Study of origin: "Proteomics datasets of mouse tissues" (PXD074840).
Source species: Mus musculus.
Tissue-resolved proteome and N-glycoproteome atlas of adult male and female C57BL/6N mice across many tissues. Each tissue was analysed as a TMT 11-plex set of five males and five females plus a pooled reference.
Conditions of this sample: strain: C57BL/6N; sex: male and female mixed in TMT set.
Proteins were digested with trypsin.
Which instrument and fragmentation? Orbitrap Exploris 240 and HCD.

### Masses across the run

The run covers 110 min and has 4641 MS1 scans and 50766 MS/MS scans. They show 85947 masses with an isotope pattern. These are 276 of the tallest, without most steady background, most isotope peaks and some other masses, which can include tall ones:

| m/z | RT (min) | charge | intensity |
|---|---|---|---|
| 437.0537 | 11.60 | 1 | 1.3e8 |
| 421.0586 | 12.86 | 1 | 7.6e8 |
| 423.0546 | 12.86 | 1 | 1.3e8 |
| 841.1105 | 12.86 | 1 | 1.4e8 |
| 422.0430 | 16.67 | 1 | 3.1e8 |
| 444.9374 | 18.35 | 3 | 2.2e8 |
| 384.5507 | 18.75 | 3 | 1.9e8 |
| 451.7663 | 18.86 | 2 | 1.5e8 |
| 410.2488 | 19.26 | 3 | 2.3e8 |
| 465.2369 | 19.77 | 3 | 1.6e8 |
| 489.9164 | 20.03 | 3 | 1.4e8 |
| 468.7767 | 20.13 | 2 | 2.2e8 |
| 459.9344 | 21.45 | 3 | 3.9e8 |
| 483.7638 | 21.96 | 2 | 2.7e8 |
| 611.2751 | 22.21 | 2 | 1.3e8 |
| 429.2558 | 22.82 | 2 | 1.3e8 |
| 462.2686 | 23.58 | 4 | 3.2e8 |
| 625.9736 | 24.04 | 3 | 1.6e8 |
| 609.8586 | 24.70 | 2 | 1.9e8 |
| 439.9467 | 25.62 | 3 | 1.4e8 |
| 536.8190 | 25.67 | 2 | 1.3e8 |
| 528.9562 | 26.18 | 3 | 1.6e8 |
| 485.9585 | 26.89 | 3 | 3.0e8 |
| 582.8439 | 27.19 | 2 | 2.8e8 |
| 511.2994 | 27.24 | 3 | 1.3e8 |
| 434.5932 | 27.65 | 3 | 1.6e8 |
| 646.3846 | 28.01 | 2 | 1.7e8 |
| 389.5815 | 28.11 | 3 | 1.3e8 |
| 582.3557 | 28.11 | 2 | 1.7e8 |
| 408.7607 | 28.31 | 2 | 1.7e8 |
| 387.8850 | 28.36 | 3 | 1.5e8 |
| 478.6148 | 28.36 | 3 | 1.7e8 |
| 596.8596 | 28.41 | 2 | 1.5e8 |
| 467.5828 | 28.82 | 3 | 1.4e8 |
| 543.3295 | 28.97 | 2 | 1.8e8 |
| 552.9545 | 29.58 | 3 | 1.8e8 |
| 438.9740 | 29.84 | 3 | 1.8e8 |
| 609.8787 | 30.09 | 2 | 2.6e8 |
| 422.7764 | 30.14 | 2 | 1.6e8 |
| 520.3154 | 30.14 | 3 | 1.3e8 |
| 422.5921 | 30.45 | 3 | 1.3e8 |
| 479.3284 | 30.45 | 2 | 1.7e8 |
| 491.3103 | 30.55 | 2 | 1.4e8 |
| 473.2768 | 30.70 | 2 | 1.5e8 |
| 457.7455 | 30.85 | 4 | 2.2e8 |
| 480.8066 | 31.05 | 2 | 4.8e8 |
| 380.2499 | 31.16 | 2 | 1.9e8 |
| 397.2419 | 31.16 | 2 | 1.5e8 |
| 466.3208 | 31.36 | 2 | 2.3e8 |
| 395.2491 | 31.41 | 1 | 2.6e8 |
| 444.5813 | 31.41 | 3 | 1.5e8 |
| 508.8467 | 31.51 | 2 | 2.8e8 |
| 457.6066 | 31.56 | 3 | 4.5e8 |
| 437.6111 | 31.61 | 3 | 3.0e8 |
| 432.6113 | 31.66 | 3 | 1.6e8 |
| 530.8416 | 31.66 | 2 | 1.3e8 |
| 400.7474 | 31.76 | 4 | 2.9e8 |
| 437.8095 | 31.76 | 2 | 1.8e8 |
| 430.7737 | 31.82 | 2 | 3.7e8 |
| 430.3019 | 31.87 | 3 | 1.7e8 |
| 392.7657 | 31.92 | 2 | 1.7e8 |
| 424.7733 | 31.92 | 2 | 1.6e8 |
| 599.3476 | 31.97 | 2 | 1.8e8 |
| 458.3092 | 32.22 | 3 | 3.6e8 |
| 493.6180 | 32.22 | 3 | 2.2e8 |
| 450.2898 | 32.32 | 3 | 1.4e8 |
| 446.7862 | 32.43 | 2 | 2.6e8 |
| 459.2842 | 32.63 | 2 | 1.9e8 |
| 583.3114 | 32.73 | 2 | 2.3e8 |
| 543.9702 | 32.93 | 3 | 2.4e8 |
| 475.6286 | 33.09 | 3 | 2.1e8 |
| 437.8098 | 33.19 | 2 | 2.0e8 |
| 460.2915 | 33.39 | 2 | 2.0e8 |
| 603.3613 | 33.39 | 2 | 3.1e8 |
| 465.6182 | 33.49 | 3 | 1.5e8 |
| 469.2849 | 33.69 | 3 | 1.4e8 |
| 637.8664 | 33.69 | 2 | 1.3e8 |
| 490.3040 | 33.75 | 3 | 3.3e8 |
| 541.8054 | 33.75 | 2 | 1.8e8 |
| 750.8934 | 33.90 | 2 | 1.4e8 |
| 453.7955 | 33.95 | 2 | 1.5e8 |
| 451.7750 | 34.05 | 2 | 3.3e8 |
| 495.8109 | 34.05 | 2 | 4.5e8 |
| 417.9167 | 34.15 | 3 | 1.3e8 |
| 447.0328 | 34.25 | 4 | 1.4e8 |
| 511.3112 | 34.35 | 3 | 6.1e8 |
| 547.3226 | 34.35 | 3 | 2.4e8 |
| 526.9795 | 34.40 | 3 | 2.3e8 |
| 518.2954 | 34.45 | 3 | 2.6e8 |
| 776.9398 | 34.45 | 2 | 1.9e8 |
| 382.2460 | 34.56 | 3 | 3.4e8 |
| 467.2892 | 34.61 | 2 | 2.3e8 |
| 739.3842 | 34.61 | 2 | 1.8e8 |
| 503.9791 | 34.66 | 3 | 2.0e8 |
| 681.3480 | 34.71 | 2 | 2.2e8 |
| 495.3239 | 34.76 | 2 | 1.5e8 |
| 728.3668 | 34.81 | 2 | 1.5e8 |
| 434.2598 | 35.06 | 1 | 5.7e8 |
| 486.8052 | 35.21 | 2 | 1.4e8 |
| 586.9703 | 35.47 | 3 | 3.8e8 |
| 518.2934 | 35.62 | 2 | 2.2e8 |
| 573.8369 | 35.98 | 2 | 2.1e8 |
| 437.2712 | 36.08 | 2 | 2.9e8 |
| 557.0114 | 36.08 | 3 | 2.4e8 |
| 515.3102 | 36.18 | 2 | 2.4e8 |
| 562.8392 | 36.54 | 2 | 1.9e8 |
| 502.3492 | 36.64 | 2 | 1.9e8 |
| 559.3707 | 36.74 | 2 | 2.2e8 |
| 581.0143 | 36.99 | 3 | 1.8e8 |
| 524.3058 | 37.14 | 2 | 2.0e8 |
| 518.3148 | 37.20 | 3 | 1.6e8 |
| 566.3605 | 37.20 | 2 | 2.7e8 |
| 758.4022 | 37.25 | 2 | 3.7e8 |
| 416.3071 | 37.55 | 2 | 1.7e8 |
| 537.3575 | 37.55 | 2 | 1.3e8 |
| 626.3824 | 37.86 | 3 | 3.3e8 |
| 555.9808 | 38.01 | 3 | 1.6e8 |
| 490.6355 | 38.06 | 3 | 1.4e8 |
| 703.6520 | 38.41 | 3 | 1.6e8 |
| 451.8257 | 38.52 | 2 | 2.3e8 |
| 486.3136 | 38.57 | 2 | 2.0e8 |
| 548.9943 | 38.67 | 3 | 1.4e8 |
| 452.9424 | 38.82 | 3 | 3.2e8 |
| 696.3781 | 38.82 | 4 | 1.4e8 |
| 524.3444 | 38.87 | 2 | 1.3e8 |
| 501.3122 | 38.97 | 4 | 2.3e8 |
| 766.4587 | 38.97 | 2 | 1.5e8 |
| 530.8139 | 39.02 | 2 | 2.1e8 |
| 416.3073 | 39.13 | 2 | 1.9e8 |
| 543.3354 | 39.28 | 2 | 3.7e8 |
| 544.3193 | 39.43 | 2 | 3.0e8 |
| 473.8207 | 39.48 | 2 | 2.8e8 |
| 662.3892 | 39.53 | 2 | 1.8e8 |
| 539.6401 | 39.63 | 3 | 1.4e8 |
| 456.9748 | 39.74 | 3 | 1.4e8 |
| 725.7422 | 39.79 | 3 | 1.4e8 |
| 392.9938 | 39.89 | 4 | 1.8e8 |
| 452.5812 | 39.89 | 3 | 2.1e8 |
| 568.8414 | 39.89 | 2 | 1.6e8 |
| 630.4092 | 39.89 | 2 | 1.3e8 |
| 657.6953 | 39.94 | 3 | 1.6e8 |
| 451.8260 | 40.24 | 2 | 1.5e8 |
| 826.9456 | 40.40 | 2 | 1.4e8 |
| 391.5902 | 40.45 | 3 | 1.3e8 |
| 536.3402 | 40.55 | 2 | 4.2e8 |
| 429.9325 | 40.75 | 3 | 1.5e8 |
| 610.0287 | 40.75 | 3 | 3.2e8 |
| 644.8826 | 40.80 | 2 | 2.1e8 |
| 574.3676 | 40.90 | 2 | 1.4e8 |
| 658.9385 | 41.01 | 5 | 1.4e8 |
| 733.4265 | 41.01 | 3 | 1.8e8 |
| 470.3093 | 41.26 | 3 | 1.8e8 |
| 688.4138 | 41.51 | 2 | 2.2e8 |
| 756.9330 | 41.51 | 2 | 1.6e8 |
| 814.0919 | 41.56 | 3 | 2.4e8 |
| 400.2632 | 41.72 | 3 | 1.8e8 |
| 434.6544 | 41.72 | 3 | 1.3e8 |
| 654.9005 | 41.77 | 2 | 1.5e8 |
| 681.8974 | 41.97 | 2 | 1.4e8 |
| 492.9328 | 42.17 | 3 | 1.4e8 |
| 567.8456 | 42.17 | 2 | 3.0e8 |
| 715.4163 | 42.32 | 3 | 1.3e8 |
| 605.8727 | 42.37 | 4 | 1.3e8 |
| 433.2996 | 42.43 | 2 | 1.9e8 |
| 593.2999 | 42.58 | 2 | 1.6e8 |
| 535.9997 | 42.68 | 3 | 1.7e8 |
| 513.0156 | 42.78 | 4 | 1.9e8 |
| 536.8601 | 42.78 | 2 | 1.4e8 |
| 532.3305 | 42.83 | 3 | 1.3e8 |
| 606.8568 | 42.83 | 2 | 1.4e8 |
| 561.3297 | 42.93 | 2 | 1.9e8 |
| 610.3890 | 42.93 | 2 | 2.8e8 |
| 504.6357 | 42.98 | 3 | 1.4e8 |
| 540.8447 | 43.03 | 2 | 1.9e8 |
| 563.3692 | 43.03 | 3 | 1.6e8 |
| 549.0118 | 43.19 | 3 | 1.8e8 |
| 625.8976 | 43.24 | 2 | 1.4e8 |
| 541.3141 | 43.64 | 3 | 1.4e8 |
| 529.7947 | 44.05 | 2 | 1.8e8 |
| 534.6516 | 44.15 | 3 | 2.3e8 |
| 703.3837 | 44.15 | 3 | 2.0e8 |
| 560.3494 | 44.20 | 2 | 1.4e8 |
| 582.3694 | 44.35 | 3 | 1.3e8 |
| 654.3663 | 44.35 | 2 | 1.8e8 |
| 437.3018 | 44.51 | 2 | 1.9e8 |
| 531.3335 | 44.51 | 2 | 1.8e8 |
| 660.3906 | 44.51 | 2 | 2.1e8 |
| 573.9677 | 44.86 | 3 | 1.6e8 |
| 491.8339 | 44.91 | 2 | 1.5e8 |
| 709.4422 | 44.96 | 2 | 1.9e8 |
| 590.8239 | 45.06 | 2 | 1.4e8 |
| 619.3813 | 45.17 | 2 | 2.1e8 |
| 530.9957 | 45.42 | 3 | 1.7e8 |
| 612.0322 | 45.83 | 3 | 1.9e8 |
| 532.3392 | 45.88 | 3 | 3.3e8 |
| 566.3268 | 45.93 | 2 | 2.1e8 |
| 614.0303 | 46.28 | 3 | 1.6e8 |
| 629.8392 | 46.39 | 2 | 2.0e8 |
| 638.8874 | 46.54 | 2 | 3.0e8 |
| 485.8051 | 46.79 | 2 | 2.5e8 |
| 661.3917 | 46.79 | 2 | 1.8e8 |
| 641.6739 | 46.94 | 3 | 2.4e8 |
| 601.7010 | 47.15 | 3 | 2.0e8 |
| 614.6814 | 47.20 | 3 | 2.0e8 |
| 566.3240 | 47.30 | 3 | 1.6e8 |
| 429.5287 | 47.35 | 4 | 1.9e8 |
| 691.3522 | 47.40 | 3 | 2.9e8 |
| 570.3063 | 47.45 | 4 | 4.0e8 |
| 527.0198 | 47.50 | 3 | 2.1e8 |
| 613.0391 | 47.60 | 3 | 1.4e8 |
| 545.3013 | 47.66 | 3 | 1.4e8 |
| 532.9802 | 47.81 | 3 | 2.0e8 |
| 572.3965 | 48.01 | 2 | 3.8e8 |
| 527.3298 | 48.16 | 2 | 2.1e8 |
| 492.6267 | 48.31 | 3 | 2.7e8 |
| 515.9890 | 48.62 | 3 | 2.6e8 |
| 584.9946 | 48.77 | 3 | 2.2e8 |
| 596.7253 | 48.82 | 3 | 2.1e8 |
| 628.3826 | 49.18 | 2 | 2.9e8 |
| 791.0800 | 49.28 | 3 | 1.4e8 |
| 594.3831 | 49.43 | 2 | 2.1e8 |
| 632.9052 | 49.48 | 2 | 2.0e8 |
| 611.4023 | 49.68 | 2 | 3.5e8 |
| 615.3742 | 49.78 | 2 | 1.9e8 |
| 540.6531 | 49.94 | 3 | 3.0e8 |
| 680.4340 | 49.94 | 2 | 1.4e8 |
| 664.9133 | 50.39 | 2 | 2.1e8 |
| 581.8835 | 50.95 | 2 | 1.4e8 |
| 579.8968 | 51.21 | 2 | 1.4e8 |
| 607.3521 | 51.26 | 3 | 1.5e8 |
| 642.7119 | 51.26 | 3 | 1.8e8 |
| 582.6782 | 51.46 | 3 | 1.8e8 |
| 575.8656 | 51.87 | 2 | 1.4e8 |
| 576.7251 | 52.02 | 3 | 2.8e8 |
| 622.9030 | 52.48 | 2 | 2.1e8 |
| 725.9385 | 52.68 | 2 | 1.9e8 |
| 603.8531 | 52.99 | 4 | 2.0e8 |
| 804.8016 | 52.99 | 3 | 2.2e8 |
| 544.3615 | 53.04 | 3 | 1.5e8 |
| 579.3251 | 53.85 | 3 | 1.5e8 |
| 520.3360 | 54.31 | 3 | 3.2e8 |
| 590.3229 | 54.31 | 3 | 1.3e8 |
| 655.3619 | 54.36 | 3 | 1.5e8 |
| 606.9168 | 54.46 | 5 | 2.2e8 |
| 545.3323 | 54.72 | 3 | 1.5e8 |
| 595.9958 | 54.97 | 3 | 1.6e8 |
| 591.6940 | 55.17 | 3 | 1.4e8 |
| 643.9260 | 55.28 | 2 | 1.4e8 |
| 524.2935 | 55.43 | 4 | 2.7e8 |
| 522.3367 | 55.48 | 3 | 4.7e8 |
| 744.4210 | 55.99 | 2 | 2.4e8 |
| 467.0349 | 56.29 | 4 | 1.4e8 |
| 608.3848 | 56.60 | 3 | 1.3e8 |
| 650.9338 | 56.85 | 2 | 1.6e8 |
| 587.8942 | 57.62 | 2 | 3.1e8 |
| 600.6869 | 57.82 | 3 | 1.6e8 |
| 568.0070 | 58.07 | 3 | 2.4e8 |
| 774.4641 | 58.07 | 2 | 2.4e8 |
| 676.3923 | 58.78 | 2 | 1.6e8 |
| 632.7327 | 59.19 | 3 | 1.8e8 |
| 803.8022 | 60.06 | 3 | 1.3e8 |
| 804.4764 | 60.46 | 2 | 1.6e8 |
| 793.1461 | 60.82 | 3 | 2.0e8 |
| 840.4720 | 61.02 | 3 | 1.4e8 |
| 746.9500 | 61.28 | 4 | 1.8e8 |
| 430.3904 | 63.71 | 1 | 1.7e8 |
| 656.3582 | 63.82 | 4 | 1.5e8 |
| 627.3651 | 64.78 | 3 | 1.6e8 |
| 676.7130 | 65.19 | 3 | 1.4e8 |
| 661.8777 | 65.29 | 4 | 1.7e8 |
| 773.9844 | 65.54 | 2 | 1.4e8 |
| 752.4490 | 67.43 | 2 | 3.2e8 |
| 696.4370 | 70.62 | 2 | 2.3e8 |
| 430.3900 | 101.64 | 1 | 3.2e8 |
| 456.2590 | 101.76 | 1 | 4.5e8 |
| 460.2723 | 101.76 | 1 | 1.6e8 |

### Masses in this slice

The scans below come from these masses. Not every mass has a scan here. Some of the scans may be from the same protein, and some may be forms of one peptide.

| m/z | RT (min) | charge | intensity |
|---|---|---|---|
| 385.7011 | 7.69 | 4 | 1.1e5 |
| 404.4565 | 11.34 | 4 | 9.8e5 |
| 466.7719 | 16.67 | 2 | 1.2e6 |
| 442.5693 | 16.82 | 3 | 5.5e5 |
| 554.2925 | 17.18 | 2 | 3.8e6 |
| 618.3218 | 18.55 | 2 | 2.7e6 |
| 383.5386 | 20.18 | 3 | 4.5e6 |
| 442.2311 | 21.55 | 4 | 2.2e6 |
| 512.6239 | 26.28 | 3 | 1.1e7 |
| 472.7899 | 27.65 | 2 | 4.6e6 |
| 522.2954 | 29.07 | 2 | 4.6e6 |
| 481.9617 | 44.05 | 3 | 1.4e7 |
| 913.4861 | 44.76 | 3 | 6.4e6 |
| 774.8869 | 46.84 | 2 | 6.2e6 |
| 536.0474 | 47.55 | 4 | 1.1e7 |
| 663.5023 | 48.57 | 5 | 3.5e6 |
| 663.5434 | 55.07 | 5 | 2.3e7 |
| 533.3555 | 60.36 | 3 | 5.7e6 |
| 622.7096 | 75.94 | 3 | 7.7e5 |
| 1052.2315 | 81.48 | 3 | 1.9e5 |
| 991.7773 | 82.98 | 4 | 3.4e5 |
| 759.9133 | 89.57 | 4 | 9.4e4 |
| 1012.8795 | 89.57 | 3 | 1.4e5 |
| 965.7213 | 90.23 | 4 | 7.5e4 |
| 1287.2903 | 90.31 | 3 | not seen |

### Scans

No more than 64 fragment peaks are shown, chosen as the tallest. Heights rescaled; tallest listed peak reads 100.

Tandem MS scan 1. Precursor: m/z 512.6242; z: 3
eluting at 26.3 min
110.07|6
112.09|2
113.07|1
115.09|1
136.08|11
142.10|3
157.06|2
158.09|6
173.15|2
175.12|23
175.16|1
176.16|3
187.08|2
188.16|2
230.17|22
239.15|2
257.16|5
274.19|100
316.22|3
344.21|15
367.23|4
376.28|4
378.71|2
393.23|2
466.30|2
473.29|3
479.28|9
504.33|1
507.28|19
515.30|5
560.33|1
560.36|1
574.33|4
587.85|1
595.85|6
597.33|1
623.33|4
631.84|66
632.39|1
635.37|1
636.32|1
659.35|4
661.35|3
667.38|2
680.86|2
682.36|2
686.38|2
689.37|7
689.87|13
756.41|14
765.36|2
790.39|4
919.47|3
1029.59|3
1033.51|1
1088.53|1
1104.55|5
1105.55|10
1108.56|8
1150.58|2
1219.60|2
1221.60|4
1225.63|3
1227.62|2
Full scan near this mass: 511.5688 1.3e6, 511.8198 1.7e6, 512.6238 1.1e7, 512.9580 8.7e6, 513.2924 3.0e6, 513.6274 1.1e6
Fragment annotation:
  175.12 y1
  274.19 y2
  1029.59 y7
  515.30 y7^2
  344.21 b1
  507.28 b2
  661.35 b4
  790.39 b5
  574.33 b6^2
  631.84 b7^2
  158.09 y1-NH3
  257.16 y2-NH3
  623.33 b7-NH3^2
  316.22 a1
  479.28 a2
  473.29 K(+229.16)D internal
  659.35 GEK(+229.16)D internal
  756.41 PGEK(+229.16)D internal
  112.09 imm(R-NH3)
  136.08 imm(Y)
  230.17 intact tag
Candidate: (+229.16)-NYPGEK(+229.16)DVR
Assignment confidence: 0.99

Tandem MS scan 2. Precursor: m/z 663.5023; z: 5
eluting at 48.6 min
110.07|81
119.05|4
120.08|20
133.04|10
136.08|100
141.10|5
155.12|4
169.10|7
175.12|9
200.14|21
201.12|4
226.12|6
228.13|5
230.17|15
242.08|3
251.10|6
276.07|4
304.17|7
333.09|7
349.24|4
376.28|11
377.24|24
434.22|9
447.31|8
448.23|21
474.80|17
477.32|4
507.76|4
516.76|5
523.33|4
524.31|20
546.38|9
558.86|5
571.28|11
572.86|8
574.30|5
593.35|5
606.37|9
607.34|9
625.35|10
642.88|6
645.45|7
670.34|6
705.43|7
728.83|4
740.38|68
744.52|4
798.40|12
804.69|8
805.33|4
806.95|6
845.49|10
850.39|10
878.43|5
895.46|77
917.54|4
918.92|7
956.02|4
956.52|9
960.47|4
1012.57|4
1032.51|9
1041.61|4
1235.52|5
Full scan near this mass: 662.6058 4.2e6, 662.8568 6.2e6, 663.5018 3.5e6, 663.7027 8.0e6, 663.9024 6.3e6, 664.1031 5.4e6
Fragment annotation:
  175.12 y1
  434.22 y3
  571.28 y4
  670.34 y5
  798.40 y7
  895.46 y8
  448.23 y8^2
  1032.51 y9
  516.76 y9^2
  728.83 y12^2
  850.39 y15^2
  918.92 y16^2
  377.24 b1
  524.31 b2
  625.35 b3
  740.38 b4
  960.47 b6
  1235.52 b8
  878.43 y8-NH3
  607.34 b3-H2O
  349.24 a1
  226.12 PGA internal
  228.13 GAV internal
  276.07 C(+57.02)D internal
  333.09 GC(+57.02)D internal
  110.07 imm(H)
  120.08 imm(F)
  133.04 imm(C(cam))
  136.08 imm(Y)
  230.17 intact tag
Candidate: (+229.16)-FFTDYGC(+57.02)DIEHGSVC(+57.02)TYHPGAVHC(+57.02)VR
Assignment confidence: 0.99

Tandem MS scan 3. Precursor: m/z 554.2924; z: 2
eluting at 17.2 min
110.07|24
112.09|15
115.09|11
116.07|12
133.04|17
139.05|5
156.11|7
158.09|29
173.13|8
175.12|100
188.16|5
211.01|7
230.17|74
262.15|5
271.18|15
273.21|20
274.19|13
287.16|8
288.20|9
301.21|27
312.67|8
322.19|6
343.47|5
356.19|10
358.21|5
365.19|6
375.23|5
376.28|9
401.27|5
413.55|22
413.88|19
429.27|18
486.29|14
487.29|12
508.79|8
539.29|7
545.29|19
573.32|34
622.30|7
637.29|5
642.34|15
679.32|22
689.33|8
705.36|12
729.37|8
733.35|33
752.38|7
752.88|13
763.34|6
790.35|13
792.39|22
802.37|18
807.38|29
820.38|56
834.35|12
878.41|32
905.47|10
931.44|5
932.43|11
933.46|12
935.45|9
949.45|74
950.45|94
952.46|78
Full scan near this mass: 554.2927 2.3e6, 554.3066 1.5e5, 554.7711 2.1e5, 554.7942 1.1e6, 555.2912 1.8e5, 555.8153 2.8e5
Fragment annotation:
  175.12 y1
  288.20 y2
  375.23 y3
  622.30 y5
  679.32 y6
  807.38 y7
  301.21 b1
  429.27 b2
  486.29 b3
  573.32 b4
  733.35 b5
  820.38 b6
  933.46 b7
  158.09 y1-NH3
  271.18 y2-NH3
  358.21 y3-NH3
  790.35 y7-NH3
  802.37 b6-H2O
  273.21 a1
  401.27 a2
  705.36 a5
  792.39 a6
  905.47 a7
  545.29 precursor-H2O^2
  112.09 imm(R-NH3)
  133.04 imm(C(cam))
  230.17 intact tag
Candidate: (+229.16)-AQGSC(+57.02)SLR
Assignment confidence: 0.99

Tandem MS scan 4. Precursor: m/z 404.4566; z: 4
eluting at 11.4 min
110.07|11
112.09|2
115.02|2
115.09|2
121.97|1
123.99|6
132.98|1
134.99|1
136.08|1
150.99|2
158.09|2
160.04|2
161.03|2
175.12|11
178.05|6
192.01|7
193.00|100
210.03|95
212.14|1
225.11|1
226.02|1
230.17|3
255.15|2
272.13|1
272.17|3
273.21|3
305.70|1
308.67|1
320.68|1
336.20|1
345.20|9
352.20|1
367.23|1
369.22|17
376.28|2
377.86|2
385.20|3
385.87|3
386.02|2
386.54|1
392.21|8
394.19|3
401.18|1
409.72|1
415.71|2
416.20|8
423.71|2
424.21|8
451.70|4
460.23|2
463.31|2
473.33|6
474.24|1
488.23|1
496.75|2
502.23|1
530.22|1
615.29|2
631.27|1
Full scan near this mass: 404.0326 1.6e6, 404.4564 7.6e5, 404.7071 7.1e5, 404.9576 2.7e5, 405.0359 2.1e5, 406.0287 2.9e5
Fragment annotation:
  175.12 y1
  272.17 y2
  369.22 y3
  320.68 y5^2
  385.20 y6^2
  385.87 y9^3
  424.21 y10^3
  345.20 b1
  460.23 b2
  308.67 b3^2
  423.71 b5^2
  488.23 b6^2
  377.86 b7^3
  416.20 b8^3
  158.09 y1-NH3
  255.15 y2-NH3
  352.20 y3-NH3
  615.29 b8-NH3^2
  401.18 ERD internal
  502.23 DRTE internal
  530.22 EERD internal
  112.09 imm(R-NH3)
  230.17 intact tag
Candidate: (+229.16)-DDRTEERDPPR
Assignment confidence: 0.99

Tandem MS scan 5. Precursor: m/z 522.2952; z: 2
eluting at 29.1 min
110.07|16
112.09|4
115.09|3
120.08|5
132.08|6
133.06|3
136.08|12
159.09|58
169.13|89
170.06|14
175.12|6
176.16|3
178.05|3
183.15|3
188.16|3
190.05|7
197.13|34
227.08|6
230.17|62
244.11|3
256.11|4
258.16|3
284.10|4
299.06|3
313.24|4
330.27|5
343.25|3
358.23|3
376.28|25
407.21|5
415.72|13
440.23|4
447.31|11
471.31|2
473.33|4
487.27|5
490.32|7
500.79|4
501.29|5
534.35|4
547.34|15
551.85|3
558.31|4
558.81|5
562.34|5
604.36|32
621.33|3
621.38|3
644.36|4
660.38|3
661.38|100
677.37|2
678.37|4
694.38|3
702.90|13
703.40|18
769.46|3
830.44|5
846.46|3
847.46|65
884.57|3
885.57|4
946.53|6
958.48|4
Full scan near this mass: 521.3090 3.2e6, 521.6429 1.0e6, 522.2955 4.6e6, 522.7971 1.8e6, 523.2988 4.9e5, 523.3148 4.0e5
Fragment annotation:
  376.28 y1
  490.32 y2
  547.34 y3
  604.36 y4
  661.38 y5
  847.46 y6
  946.53 y7
  197.13 b2
  440.23 b4
  644.36 y5-NH3
  830.44 y6-NH3
  415.72 y6-NH3^2
  169.13 a2
  244.11 WG internal
  159.09 imm(W)
  230.17 intact tag
Candidate: PVWGGGNK(+229.16)
Assignment confidence: 0.99

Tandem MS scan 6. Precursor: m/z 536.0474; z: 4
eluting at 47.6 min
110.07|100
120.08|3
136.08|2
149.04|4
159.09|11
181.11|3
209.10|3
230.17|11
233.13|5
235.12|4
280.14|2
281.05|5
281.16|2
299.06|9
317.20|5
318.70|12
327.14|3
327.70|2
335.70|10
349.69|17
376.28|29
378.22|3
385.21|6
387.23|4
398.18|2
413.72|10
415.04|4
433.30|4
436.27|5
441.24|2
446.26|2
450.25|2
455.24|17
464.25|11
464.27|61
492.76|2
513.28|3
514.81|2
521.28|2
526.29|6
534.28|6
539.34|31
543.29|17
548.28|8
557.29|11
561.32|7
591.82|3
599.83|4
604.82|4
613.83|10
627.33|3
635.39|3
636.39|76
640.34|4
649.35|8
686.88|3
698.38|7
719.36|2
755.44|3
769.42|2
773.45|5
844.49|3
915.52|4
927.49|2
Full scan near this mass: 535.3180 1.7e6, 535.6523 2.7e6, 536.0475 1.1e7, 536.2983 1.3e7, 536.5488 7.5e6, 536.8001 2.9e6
Fragment annotation:
  376.28 y1
  539.34 y2
  636.39 y3
  318.70 y3^2
  773.45 y4
  387.23 y4^2
  844.49 y5
  915.52 y6
  514.81 y7^2
  686.88 y10^2
  317.20 b1
  464.27 b2
  561.32 b3
  698.38 b4
  349.69 b4^2
  769.42 b5
  385.21 b5^2
  413.72 b6^2
  927.49 b7
  464.25 b7^2
  557.29 b8^2
  613.83 b9^2
  649.35 b10^2
  755.44 y4-H2O
  446.26 b2-H2O
  455.24 b7-H2O^2
  548.28 b8-H2O^2
  604.82 b9-H2O^2
  640.34 b10-H2O^2
  436.27 a2
  181.11 HA-CO internal
  209.10 HA internal
  235.12 PH internal
  280.14 AAH internal
  398.18 HPY internal
  110.07 imm(H)
  120.08 imm(F)
  136.08 imm(Y)
  159.09 imm(W)
  230.17 intact tag
Candidate: (+229.16)-SFPHAGTWLAAHPYK(+229.16)
Assignment confidence: 0.99

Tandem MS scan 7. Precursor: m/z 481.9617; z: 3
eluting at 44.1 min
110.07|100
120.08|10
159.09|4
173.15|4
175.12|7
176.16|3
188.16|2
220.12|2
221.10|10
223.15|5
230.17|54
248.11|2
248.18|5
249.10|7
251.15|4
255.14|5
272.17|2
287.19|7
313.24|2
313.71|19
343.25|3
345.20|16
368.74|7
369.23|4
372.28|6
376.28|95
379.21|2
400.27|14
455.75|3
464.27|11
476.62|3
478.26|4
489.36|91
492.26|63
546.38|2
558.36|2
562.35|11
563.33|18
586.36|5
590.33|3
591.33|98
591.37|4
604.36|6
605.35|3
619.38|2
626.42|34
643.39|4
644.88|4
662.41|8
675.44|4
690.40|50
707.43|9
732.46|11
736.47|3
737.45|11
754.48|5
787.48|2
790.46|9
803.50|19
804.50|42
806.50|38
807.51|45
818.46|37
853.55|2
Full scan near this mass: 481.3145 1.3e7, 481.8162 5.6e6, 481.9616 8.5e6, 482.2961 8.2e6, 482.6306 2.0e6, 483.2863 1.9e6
Fragment annotation:
  376.28 y1
  489.36 y2
  626.42 y3
  313.71 y3^2
  754.48 y4
  853.55 y5
  345.20 b1
  492.26 b2
  591.33 b3
  690.40 b4
  818.46 b5
  478.26 b6^2
  736.47 y4-H2O
  737.45 y4-NH3
  369.23 y4-NH3^2
  464.27 a2
  563.33 a3
  662.41 a4
  790.46 a5
  223.15 HL-CO internal
  251.15 HL internal
  379.21 QHL internal
  110.07 imm(H)
  120.08 imm(F)
  230.17 intact tag
Candidate: (+229.16)-DFVVQHLK(+229.16)
Assignment confidence: 0.99

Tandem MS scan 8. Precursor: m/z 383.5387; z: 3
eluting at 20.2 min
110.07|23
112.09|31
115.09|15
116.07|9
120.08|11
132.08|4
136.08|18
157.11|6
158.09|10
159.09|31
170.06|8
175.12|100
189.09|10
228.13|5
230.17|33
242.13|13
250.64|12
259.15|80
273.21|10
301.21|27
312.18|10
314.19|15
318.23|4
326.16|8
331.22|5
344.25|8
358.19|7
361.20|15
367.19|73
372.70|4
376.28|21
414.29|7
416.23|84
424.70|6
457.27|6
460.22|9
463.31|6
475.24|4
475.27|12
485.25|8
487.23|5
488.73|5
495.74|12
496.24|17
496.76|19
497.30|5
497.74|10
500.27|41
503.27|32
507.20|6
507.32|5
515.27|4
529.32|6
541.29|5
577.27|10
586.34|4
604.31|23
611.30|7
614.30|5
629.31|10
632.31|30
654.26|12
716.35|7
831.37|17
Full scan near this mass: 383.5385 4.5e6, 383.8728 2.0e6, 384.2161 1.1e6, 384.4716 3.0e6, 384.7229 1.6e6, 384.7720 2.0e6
Fragment annotation:
  175.12 y1
  331.22 y2
  259.15 y3^2
  367.19 y5^2
  424.70 y6^2
  301.21 b1
  416.23 b2
  503.27 b3
  632.31 b4
  157.11 y1-H2O
  158.09 y1-NH3
  314.19 y2-NH3
  500.27 y3-NH3
  250.64 y3-NH3^2
  629.31 y4-NH3
  716.35 y5-NH3
  358.19 y5-H2O^2
  831.37 y6-NH3
  485.25 b3-H2O
  614.30 b4-H2O
  273.21 a1
  475.27 a3
  604.31 a4
  112.09 imm(R-NH3)
  159.09 imm(W)
  230.17 intact tag
Candidate: (+229.16)-ADSEWRR
Assignment confidence: 0.99

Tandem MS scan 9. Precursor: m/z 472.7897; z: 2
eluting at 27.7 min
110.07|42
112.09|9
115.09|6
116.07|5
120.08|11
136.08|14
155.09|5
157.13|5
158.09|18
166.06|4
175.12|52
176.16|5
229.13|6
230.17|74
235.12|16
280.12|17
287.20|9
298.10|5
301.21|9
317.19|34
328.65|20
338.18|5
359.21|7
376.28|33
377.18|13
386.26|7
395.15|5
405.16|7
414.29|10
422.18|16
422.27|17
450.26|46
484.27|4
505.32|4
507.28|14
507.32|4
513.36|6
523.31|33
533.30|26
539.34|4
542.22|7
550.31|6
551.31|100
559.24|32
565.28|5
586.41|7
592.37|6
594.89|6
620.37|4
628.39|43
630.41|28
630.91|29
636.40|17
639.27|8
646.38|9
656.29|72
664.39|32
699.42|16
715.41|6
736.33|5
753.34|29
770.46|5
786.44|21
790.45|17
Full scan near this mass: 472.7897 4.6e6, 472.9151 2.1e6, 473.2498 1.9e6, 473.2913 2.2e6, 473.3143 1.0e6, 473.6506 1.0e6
Fragment annotation:
  175.12 y1
  317.19 y3
  301.21 b1
  414.29 b2
  513.36 b3
  628.39 b4
  699.42 b5
  770.46 b6
  158.09 y1-NH3
  229.13 y2-NH3
  112.09 imm(R-NH3)
  230.17 intact tag
Candidate: (+229.16)-AIVDAAR
Assignment confidence: 0.98
Probable co-eluting peptide: (+229.16)-GYTLPPHC(+57.02)SR (3+), giving y3 422.18, y4 559.24, y5 656.29, y6 753.34

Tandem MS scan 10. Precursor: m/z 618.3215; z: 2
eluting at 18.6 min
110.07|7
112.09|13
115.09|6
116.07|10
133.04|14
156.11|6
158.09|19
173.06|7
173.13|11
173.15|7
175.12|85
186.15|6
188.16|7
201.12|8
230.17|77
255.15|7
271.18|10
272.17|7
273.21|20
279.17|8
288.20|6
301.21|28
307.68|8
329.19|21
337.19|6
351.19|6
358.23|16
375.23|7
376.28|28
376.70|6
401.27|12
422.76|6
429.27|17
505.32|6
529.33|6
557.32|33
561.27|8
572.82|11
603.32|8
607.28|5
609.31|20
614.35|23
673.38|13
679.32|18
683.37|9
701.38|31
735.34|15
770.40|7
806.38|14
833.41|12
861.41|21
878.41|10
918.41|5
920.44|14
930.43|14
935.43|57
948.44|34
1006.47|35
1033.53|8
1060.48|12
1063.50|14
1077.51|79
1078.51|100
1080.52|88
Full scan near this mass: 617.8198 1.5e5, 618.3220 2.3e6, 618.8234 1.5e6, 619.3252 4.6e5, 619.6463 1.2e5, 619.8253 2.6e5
Against scan 3, the neutral mass is about 128.06 Da heavier. The peaks in common include that scan's b1, y1, y2, y3 and y6. Shifted by that mass: scan 3's b2 to 557.32 (b4 here), b3 to 614.35 (b5 here), b4 to 701.38 (b6 here), b5 to 861.41 (b7 here), b6 to 948.44 (b8 here).
Fragment annotation:
  175.12 y1
  288.20 y2
  375.23 y3
  679.32 y6
  878.41 y8
  935.43 y9
  301.21 b1
  358.23 b2
  429.27 b3
  557.32 b4
  614.35 b5
  701.38 b6
  861.41 b7
  948.44 b8
  158.09 y1-NH3
  271.18 y2-NH3
  918.41 y9-NH3
  683.37 b6-H2O
  930.43 b8-H2O
  273.21 a1
  401.27 a3
  529.33 a4
  673.38 a6
  833.41 a7
  920.44 a8
  609.31 precursor-H2O^2
  173.13 SL-CO internal
  201.12 SL internal
  112.09 imm(R-NH3)
  133.04 imm(C(cam))
  230.17 intact tag
Candidate: (+229.16)-AGAQGSC(+57.02)SLR
Assignment confidence: 0.99

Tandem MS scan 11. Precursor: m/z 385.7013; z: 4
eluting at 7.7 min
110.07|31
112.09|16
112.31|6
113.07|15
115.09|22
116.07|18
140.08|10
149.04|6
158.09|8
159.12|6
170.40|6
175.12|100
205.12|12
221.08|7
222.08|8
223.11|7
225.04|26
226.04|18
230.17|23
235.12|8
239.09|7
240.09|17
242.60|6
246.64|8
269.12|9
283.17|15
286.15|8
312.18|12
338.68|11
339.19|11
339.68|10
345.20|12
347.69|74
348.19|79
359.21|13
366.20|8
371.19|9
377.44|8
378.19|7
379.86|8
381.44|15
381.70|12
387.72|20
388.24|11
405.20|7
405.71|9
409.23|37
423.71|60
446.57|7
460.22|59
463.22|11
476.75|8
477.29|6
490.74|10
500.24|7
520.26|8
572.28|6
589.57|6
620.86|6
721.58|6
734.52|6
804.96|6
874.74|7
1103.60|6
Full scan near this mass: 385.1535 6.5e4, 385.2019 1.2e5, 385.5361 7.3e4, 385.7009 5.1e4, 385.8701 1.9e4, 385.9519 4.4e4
Fragment annotation:
  175.12 y1
  312.18 y2
  409.23 y3
  205.12 y3^2
  283.17 y4^2
  347.69 y5^2
  405.20 y6^2
  359.21 b1
  366.20 b4^2
  423.71 b5^2
  158.09 y1-NH3
  338.68 y5-H2O^2
  381.44 precursor-NH3^4
  520.26 ERPH internal
  110.07 imm(H)
  112.09 imm(R-NH3)
  230.17 intact tag
  381.70 precursor-NH3^4 M+1
Candidate: (+229.16)-ETRDDERPHR
Assignment confidence: 0.99

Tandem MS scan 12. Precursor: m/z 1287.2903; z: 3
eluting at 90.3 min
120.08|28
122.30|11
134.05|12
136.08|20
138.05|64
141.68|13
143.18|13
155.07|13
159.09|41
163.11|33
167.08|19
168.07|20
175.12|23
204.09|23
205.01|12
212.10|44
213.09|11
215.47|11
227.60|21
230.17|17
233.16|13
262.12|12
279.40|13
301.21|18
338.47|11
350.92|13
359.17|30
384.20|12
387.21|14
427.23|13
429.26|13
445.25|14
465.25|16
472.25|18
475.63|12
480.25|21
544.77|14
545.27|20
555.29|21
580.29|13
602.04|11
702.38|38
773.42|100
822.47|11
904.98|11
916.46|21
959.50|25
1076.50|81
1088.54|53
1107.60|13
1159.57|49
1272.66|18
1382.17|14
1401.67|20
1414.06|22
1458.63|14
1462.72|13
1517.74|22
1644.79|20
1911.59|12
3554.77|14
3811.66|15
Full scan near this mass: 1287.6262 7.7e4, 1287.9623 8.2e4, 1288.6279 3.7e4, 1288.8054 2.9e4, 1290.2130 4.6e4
Fragment annotation:
  175.12 y1
  445.25 y4
  916.46 y8
  1076.50 y9
  1401.67 y12
  301.21 b1
  429.26 b2
  702.38 b4
  773.42 b5
  959.50 b6
  1088.54 b7
  1159.57 b8
  1272.66 b9
  1644.79 b12
  212.10 PN internal
  213.09 PD internal
  262.12 NF internal
  359.17 PNF internal
  472.25 LPNF internal
  120.08 imm(F)
  159.09 imm(W)
  230.17 intact tag
Candidate: (+229.16)-AQC(+57.02)LAWEALEDQLPNFLTELPDC(+57.02)PC(+57.02)TLAQAR
Assignment confidence: 0.90

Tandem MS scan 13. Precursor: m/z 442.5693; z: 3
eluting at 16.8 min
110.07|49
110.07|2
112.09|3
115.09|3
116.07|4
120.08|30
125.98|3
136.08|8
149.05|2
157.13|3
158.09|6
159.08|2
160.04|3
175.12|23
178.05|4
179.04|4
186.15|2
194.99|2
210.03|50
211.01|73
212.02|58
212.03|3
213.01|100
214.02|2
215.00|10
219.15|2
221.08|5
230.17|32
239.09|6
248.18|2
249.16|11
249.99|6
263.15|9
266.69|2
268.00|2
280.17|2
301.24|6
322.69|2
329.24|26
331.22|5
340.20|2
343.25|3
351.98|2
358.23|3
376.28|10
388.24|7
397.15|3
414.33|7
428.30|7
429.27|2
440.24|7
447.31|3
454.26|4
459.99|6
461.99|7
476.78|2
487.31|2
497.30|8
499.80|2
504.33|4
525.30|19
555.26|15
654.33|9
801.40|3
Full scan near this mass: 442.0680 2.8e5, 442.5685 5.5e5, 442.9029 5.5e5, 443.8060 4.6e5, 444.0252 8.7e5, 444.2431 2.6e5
Fragment annotation:
  175.12 y1
  440.24 y3
  555.26 y4
  654.33 y5
  801.40 y6
  331.22 b1
  388.24 b2
  525.30 b3
  263.15 b3^2
  158.09 y1-NH3
  497.30 a3
  110.07 imm(H)
  112.09 imm(R-NH3)
  120.08 imm(F)
  230.17 intact tag
Candidate: (+229.16)-TGHFVDQHR
Assignment confidence: 0.99

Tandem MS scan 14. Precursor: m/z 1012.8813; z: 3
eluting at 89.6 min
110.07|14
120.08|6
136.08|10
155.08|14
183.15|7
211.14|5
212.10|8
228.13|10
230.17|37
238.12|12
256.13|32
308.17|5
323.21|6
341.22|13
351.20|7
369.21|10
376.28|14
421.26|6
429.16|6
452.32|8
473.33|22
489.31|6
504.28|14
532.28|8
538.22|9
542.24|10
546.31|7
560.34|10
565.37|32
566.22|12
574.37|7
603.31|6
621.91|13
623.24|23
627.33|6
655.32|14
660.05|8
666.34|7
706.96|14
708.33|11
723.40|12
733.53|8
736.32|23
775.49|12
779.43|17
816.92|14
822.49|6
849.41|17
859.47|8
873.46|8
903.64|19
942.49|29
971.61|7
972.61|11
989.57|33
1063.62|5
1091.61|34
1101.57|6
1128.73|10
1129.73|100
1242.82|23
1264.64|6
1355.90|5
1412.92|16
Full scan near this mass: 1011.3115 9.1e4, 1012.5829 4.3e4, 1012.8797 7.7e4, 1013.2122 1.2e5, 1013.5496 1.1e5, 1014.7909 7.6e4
Fragment annotation:
  376.28 y1
  473.33 y2
  574.37 y3
  822.49 y5
  666.34 b3
  779.43 b4
  942.49 b5
  120.08 imm(F)
  136.08 imm(Y)
  230.17 intact tag
Candidate: (+229.16)-WSYLYPLATNIPNTGFFTFTPK(+229.16)
Assignment confidence: 0.90

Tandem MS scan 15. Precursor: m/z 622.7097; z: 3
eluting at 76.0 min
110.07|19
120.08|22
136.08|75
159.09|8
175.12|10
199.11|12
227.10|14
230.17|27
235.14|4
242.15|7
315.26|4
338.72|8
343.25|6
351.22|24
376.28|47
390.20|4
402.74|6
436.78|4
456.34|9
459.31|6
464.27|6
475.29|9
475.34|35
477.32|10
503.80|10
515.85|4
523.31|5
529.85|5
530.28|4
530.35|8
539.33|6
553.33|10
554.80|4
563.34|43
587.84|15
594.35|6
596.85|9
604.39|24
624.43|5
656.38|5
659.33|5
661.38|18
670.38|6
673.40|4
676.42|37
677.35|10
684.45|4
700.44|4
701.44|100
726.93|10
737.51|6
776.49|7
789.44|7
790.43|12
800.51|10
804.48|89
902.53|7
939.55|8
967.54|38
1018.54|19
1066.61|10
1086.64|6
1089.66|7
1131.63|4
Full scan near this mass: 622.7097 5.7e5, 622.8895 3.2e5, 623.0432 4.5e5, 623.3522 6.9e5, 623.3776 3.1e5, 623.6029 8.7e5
Fragment annotation:
  376.28 y1
  475.34 y2
  604.39 y3
  701.44 y4
  351.22 y4^2
  800.51 y5
  464.27 b2
  563.34 b3
  676.42 b4
  804.48 b5
  967.54 b6
  1066.61 b7
  523.31 y7-NH3^2
  776.49 a5
  939.55 a6
  199.11 PE-CO internal
  227.10 PE internal
  242.15 LQ internal
  120.08 imm(F)
  136.08 imm(Y)
  230.17 intact tag
Candidate: (+229.16)-FSVLQYVVPEVK(+229.16)
Assignment confidence: 0.99

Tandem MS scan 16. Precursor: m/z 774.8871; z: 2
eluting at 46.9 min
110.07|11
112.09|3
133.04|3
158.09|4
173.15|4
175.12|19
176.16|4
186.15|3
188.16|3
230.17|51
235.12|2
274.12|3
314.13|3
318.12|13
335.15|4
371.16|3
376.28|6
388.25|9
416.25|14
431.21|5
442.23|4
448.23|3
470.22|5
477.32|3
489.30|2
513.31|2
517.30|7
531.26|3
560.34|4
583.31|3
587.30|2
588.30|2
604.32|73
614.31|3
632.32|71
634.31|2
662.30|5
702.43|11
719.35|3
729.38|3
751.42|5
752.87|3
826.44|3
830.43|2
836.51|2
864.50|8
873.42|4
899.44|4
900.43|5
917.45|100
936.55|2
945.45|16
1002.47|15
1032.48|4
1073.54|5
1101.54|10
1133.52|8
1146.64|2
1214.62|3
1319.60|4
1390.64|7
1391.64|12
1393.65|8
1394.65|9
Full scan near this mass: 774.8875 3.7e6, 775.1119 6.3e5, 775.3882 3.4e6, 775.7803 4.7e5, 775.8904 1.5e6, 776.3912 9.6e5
Fragment annotation:
  175.12 y1
  335.15 y2
  448.23 y3
  604.32 y5
  719.35 y6
  917.45 y8
  1032.48 y9
  1133.52 y10
  416.25 b1
  517.30 b2
  632.32 b3
  729.38 b4
  830.43 b5
  945.45 b6
  1002.47 b7
  1101.54 b8
  1214.62 b9
  158.09 y1-NH3
  318.12 y2-NH3
  431.21 y3-NH3
  587.30 y5-NH3
  899.44 y8-H2O
  900.43 y8-NH3
  614.31 b3-H2O
  388.25 a1
  489.30 a2
  1073.54 a8
  274.12 IC(+57.02) internal
  314.13 TDP internal
  371.16 PTDG internal
  470.22 PTDGV internal
  583.31 PTDGVI internal
  112.09 imm(R-NH3)
  133.04 imm(C(cam))
  230.17 intact tag
Candidate: (+229.16)-WTDPTDGVIC(+57.02)R
Assignment confidence: 0.99

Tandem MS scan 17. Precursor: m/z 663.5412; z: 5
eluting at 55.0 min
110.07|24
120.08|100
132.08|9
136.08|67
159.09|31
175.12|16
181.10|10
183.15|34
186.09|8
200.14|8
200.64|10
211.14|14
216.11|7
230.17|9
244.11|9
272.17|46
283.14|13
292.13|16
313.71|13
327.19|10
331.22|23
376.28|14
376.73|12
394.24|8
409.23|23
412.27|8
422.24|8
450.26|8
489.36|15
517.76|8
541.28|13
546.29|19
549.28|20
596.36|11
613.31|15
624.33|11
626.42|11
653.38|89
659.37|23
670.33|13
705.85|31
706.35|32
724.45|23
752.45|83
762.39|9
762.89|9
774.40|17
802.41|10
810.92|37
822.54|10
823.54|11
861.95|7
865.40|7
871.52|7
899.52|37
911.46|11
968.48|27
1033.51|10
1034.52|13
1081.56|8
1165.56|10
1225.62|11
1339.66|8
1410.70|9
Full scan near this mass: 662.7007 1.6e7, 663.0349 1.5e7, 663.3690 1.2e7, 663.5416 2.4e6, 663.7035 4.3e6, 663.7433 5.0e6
Fragment annotation: none
Candidate: unassigned

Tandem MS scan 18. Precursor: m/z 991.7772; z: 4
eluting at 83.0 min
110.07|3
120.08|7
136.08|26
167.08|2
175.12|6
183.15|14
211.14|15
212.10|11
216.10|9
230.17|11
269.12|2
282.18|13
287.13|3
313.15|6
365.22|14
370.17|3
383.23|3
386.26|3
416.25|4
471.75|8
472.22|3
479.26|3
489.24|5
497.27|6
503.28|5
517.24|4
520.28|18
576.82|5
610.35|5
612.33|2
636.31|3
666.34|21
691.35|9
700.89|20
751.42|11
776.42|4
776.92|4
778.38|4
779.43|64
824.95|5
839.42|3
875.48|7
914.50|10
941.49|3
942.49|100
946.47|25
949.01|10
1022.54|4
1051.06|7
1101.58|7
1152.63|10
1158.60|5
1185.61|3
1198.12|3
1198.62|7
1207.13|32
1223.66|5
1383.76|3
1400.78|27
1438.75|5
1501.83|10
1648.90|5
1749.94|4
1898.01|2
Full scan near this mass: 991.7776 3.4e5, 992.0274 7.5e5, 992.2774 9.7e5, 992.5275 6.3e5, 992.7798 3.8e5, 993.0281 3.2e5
Compared with scan 14, the neutral mass is about 927.46 Da heavier. Shared peaks include scan 14's b3, b4 and b5. Shifted by that mass: that scan's y2 to 1400.78 (y10 here), y3 to 1501.83 (y11 here), y5 to 1749.94 (y13 here).
Fragment annotation:
  175.12 y1
  691.35 y5
  778.38 y6
  946.47 y8
  1400.78 y10
  700.89 y10^2
  1501.83 y11
  751.42 y11^2
  824.95 y12^2
  1749.94 y13
  875.48 y13^2
  949.01 y14^2
  1022.54 y15^2
  1051.06 y16^2
  1101.58 y17^2
  1158.60 y18^2
  1207.13 y19^2
  416.25 b1
  503.28 b2
  666.34 b3
  779.43 b4
  942.49 b5
  1152.63 b7
  1223.66 b8
  1438.75 b10
  1648.90 b12
  1383.76 y10-NH3
  1198.12 y19-H2O^2
  1198.62 y19-NH3^2
  914.50 a5
  183.15 PL-CO internal
  211.14 PL internal
  212.10 PN internal
  216.10 TN internal
  269.12 ATN-H2O internal
  282.18 PLA internal
  287.13 ATN internal
  313.15 PNT internal
  370.17 PNTG internal
  383.23 PLAT internal
  497.27 PLATN internal
  517.24 PQYQ internal
  610.35 PLATNI internal
  120.08 imm(F)
  136.08 imm(Y)
  230.17 intact tag
Candidate: (+229.16)-WSYLYPLATNIPNTGFFTFTPK(+229.16)PASPQYQR
Assignment confidence: 0.99

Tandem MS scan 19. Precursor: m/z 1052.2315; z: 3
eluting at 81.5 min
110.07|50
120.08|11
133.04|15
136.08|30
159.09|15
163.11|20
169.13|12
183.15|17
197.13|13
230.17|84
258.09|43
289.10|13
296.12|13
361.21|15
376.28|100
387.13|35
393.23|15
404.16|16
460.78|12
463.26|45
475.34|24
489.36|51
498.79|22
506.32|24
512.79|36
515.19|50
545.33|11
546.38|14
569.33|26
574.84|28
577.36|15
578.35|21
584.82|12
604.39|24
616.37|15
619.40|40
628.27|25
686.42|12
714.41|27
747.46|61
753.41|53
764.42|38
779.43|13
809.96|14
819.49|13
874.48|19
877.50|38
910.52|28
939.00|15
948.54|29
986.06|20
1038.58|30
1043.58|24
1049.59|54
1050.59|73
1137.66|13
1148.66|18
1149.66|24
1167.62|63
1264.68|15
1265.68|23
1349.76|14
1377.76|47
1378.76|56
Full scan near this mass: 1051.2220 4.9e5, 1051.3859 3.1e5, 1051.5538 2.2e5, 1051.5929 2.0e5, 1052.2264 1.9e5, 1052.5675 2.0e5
Fragment annotation:
  376.28 y1
  578.35 y3
  1050.59 y7
  460.78 b4^2
  574.84 b6^2
  753.41 b9^2
  809.96 b10^2
  874.48 b11^2
  939.00 b12^2
  120.08 imm(F)
  230.17 intact tag
Candidate: (+229.16)-AFK(+229.16)DIDIEDLEELDPDFIMAK(+229.16)
Assignment confidence: 0.90

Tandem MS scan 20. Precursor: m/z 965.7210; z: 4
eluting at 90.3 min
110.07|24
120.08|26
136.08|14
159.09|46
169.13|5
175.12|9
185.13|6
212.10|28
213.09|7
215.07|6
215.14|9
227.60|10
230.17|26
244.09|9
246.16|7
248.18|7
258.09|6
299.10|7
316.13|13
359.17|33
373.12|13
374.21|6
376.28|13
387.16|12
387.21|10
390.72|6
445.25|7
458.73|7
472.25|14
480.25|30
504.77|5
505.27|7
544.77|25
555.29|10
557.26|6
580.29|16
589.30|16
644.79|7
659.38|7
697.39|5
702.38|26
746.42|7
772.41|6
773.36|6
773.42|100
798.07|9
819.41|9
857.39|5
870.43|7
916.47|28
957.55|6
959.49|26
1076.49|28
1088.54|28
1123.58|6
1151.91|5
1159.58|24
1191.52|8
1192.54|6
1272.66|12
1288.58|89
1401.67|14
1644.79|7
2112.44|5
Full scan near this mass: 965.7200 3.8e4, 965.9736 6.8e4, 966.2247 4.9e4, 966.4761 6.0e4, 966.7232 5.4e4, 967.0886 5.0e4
The same neutral mass as scan 12, at another charge and at about the same time. Recurring here: that scan's b7, b8, b9, b12, y1, y4, y8 and y9.
Fragment annotation:
  175.12 y1
  246.16 y2
  374.21 y3
  445.25 y4
  659.38 y6
  819.41 y7
  916.47 y8
  458.73 y8^2
  1076.49 y9
  1191.52 y10
  1288.58 y11
  644.79 y11^2
  589.30 b3
  702.38 b4
  773.42 b5
  959.49 b6
  1088.54 b7
  1159.58 b8
  1272.66 b9
  1644.79 b12
  185.13 LA internal
  212.10 PN internal
  213.09 PD internal
  215.14 LT internal
  244.09 DQ internal
  258.09 C(+57.02)P internal
  316.13 WE internal
  359.17 PNF internal
  373.12 PDC(+57.02) internal
  387.16 AWE internal
  472.25 LPNF internal
  120.08 imm(F)
  159.09 imm(W)
  230.17 intact tag
Candidate: (+229.16)-AQC(+57.02)LAWEALEDQLPNFLTELPDC(+57.02)PC(+57.02)TLAQAR
Assignment confidence: 0.99

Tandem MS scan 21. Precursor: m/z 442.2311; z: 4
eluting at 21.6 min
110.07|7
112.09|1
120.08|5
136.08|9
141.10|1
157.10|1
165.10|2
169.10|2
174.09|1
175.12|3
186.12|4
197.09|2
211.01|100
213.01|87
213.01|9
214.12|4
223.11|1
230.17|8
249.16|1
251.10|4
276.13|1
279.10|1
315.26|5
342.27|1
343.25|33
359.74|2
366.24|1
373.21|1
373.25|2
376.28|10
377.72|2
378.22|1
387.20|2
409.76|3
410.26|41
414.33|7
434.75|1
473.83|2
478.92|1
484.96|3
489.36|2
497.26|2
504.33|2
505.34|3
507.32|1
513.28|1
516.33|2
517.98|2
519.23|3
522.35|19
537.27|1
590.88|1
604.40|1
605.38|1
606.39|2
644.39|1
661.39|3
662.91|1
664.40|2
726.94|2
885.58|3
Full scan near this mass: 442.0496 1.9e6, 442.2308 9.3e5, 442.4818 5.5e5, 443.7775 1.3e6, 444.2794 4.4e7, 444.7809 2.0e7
Fragment annotation:
  175.12 y1
  497.26 y7^2
  387.20 b4^2
  249.16 b2-H2O^2
  513.28 b6-NH3^2
  112.09 imm(R-NH3)
  136.08 imm(Y)
  230.17 intact tag
Candidate: (+229.16)-REEELREYQER
Assignment confidence: 0.60

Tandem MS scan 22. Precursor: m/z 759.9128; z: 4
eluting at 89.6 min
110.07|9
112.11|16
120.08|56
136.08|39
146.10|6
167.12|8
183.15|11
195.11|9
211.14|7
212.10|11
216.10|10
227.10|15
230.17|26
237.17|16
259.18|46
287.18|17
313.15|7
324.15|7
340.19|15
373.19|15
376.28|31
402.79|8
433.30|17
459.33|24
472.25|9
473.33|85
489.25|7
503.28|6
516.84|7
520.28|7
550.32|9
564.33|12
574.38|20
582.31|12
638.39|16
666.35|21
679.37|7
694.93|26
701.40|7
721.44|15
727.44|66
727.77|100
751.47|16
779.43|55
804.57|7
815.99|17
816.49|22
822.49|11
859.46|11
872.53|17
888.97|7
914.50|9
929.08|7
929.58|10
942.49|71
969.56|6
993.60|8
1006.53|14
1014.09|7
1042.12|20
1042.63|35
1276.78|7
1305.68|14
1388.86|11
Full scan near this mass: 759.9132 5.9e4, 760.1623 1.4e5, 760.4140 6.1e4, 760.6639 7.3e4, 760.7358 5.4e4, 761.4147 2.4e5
The same neutral mass as scan 14, at another charge and at about the same time. Shared peaks include that scan's b3, b4, b5, y1, y2, y3 and y5.
Fragment annotation:
  376.28 y1
  473.33 y2
  237.17 y2^2
  574.38 y3
  721.44 y4
  822.49 y5
  969.56 y6
  503.28 b2
  666.35 b3
  779.43 b4
  942.49 b5
  914.50 a5
  313.15 PNT internal
  120.08 imm(F)
  136.08 imm(Y)
  230.17 intact tag
Candidate: (+229.16)-WSYLYPLATNIPNTGFFTFTPK(+229.16)
Assignment confidence: 0.90

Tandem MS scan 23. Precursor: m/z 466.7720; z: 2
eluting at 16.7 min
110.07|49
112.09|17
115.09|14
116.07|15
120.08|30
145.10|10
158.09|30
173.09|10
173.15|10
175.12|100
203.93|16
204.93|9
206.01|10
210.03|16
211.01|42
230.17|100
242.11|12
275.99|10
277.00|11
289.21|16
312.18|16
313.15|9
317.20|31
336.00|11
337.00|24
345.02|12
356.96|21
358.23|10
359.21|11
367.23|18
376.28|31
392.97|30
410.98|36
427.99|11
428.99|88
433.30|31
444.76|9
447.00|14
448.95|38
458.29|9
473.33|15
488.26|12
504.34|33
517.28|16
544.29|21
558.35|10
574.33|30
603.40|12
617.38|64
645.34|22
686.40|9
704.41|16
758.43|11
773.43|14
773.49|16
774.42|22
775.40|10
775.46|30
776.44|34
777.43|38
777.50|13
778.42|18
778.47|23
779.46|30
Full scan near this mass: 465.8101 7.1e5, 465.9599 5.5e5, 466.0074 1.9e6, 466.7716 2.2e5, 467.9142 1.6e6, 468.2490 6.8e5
Fragment annotation: none
Candidate: no confident match

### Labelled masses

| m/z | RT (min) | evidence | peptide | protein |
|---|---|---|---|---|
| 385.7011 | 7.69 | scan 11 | (+229.16)-ETRDDERPHR | Eif3a |
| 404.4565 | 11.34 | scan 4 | (+229.16)-DDRTEERDPPR | Eif3a |
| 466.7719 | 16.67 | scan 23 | unassigned | - |
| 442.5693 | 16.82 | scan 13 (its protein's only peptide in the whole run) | (+229.16)-TGHFVDQHR | Pycard (rests on one peptide) |
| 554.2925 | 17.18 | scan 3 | (+229.16)-AQGSC(+57.02)SLR | Susd2 |
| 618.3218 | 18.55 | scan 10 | (+229.16)-AGAQGSC(+57.02)SLR | Susd2 |
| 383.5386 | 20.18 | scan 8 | (+229.16)-ADSEWRR | Eif3a (or a close relative) |
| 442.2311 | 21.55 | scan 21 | (+229.16)-REEELREYQER (uncertain) | Eif3a, if the peptide is right |
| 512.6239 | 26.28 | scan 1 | (+229.16)-NYPGEK(+229.16)DVR | Susd2 |
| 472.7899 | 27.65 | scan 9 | (+229.16)-AIVDAAR | Eif3a |
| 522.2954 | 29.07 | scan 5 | PVWGGGNK(+229.16) | Csrp2 |
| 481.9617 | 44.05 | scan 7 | (+229.16)-DFVVQHLK(+229.16) | Susd2 |
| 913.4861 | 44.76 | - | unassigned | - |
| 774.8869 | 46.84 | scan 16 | (+229.16)-WTDPTDGVIC(+57.02)R | Susd2 |
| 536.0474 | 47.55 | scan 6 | (+229.16)-SFPHAGTWLAAHPYK(+229.16) | Susd2 |
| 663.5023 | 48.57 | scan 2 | (+229.16)-FFTDYGC(+57.02)DIEHGSVC(+57.02)TYHPGAVHC(+57.02)VR | Susd2 |
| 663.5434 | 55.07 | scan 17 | unassigned | - |
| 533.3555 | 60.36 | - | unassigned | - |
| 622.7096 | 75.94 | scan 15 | (+229.16)-FSVLQYVVPEVK(+229.16) | Eif3a |
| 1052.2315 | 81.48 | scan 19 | (+229.16)-AFK(+229.16)DIDIEDLEELDPDFIMAK(+229.16) | Eif3a |
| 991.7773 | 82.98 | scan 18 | (+229.16)-WSYLYPLATNIPNTGFFTFTPK(+229.16)PASPQYQR | Susd2 |
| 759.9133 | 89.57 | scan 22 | (+229.16)-WSYLYPLATNIPNTGFFTFTPK(+229.16) | Susd2 |
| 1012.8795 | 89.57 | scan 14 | (+229.16)-WSYLYPLATNIPNTGFFTFTPK(+229.16) | Susd2 |
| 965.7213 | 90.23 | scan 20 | (+229.16)-AQC(+57.02)LAWEALEDQLPNFLTELPDC(+57.02)PC(+57.02)TLAQAR | Susd2 |
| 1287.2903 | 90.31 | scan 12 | (+229.16)-AQC(+57.02)LAWEALEDQLPNFLTELPDC(+57.02)PC(+57.02)TLAQAR | Susd2 |

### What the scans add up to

- Scans 1, 2, 3, 6, 7, 10, 12, 14, 16, 18, 20 and 22: 10 peptides of Sushi domain-containing protein 2 (Susd2, Q9DBX3). These scans cover residues 23-32, 75-93, 134-148, 211-240, 253-261, 288-318 and 324-349 of its 820 residues.
- Scans 4, 8, 9, 11, 15 and 19: 6 peptides of Eukaryotic translation initiation factor 3 subunit A (Eif3a, P23116). These scans cover residues 377-388, 470-476, 652-672, 905-911, 921-930 and 1282-1292 of its 1344 residues. 1 of the peptides could also come from a close relative. Scan 21 may belong here too.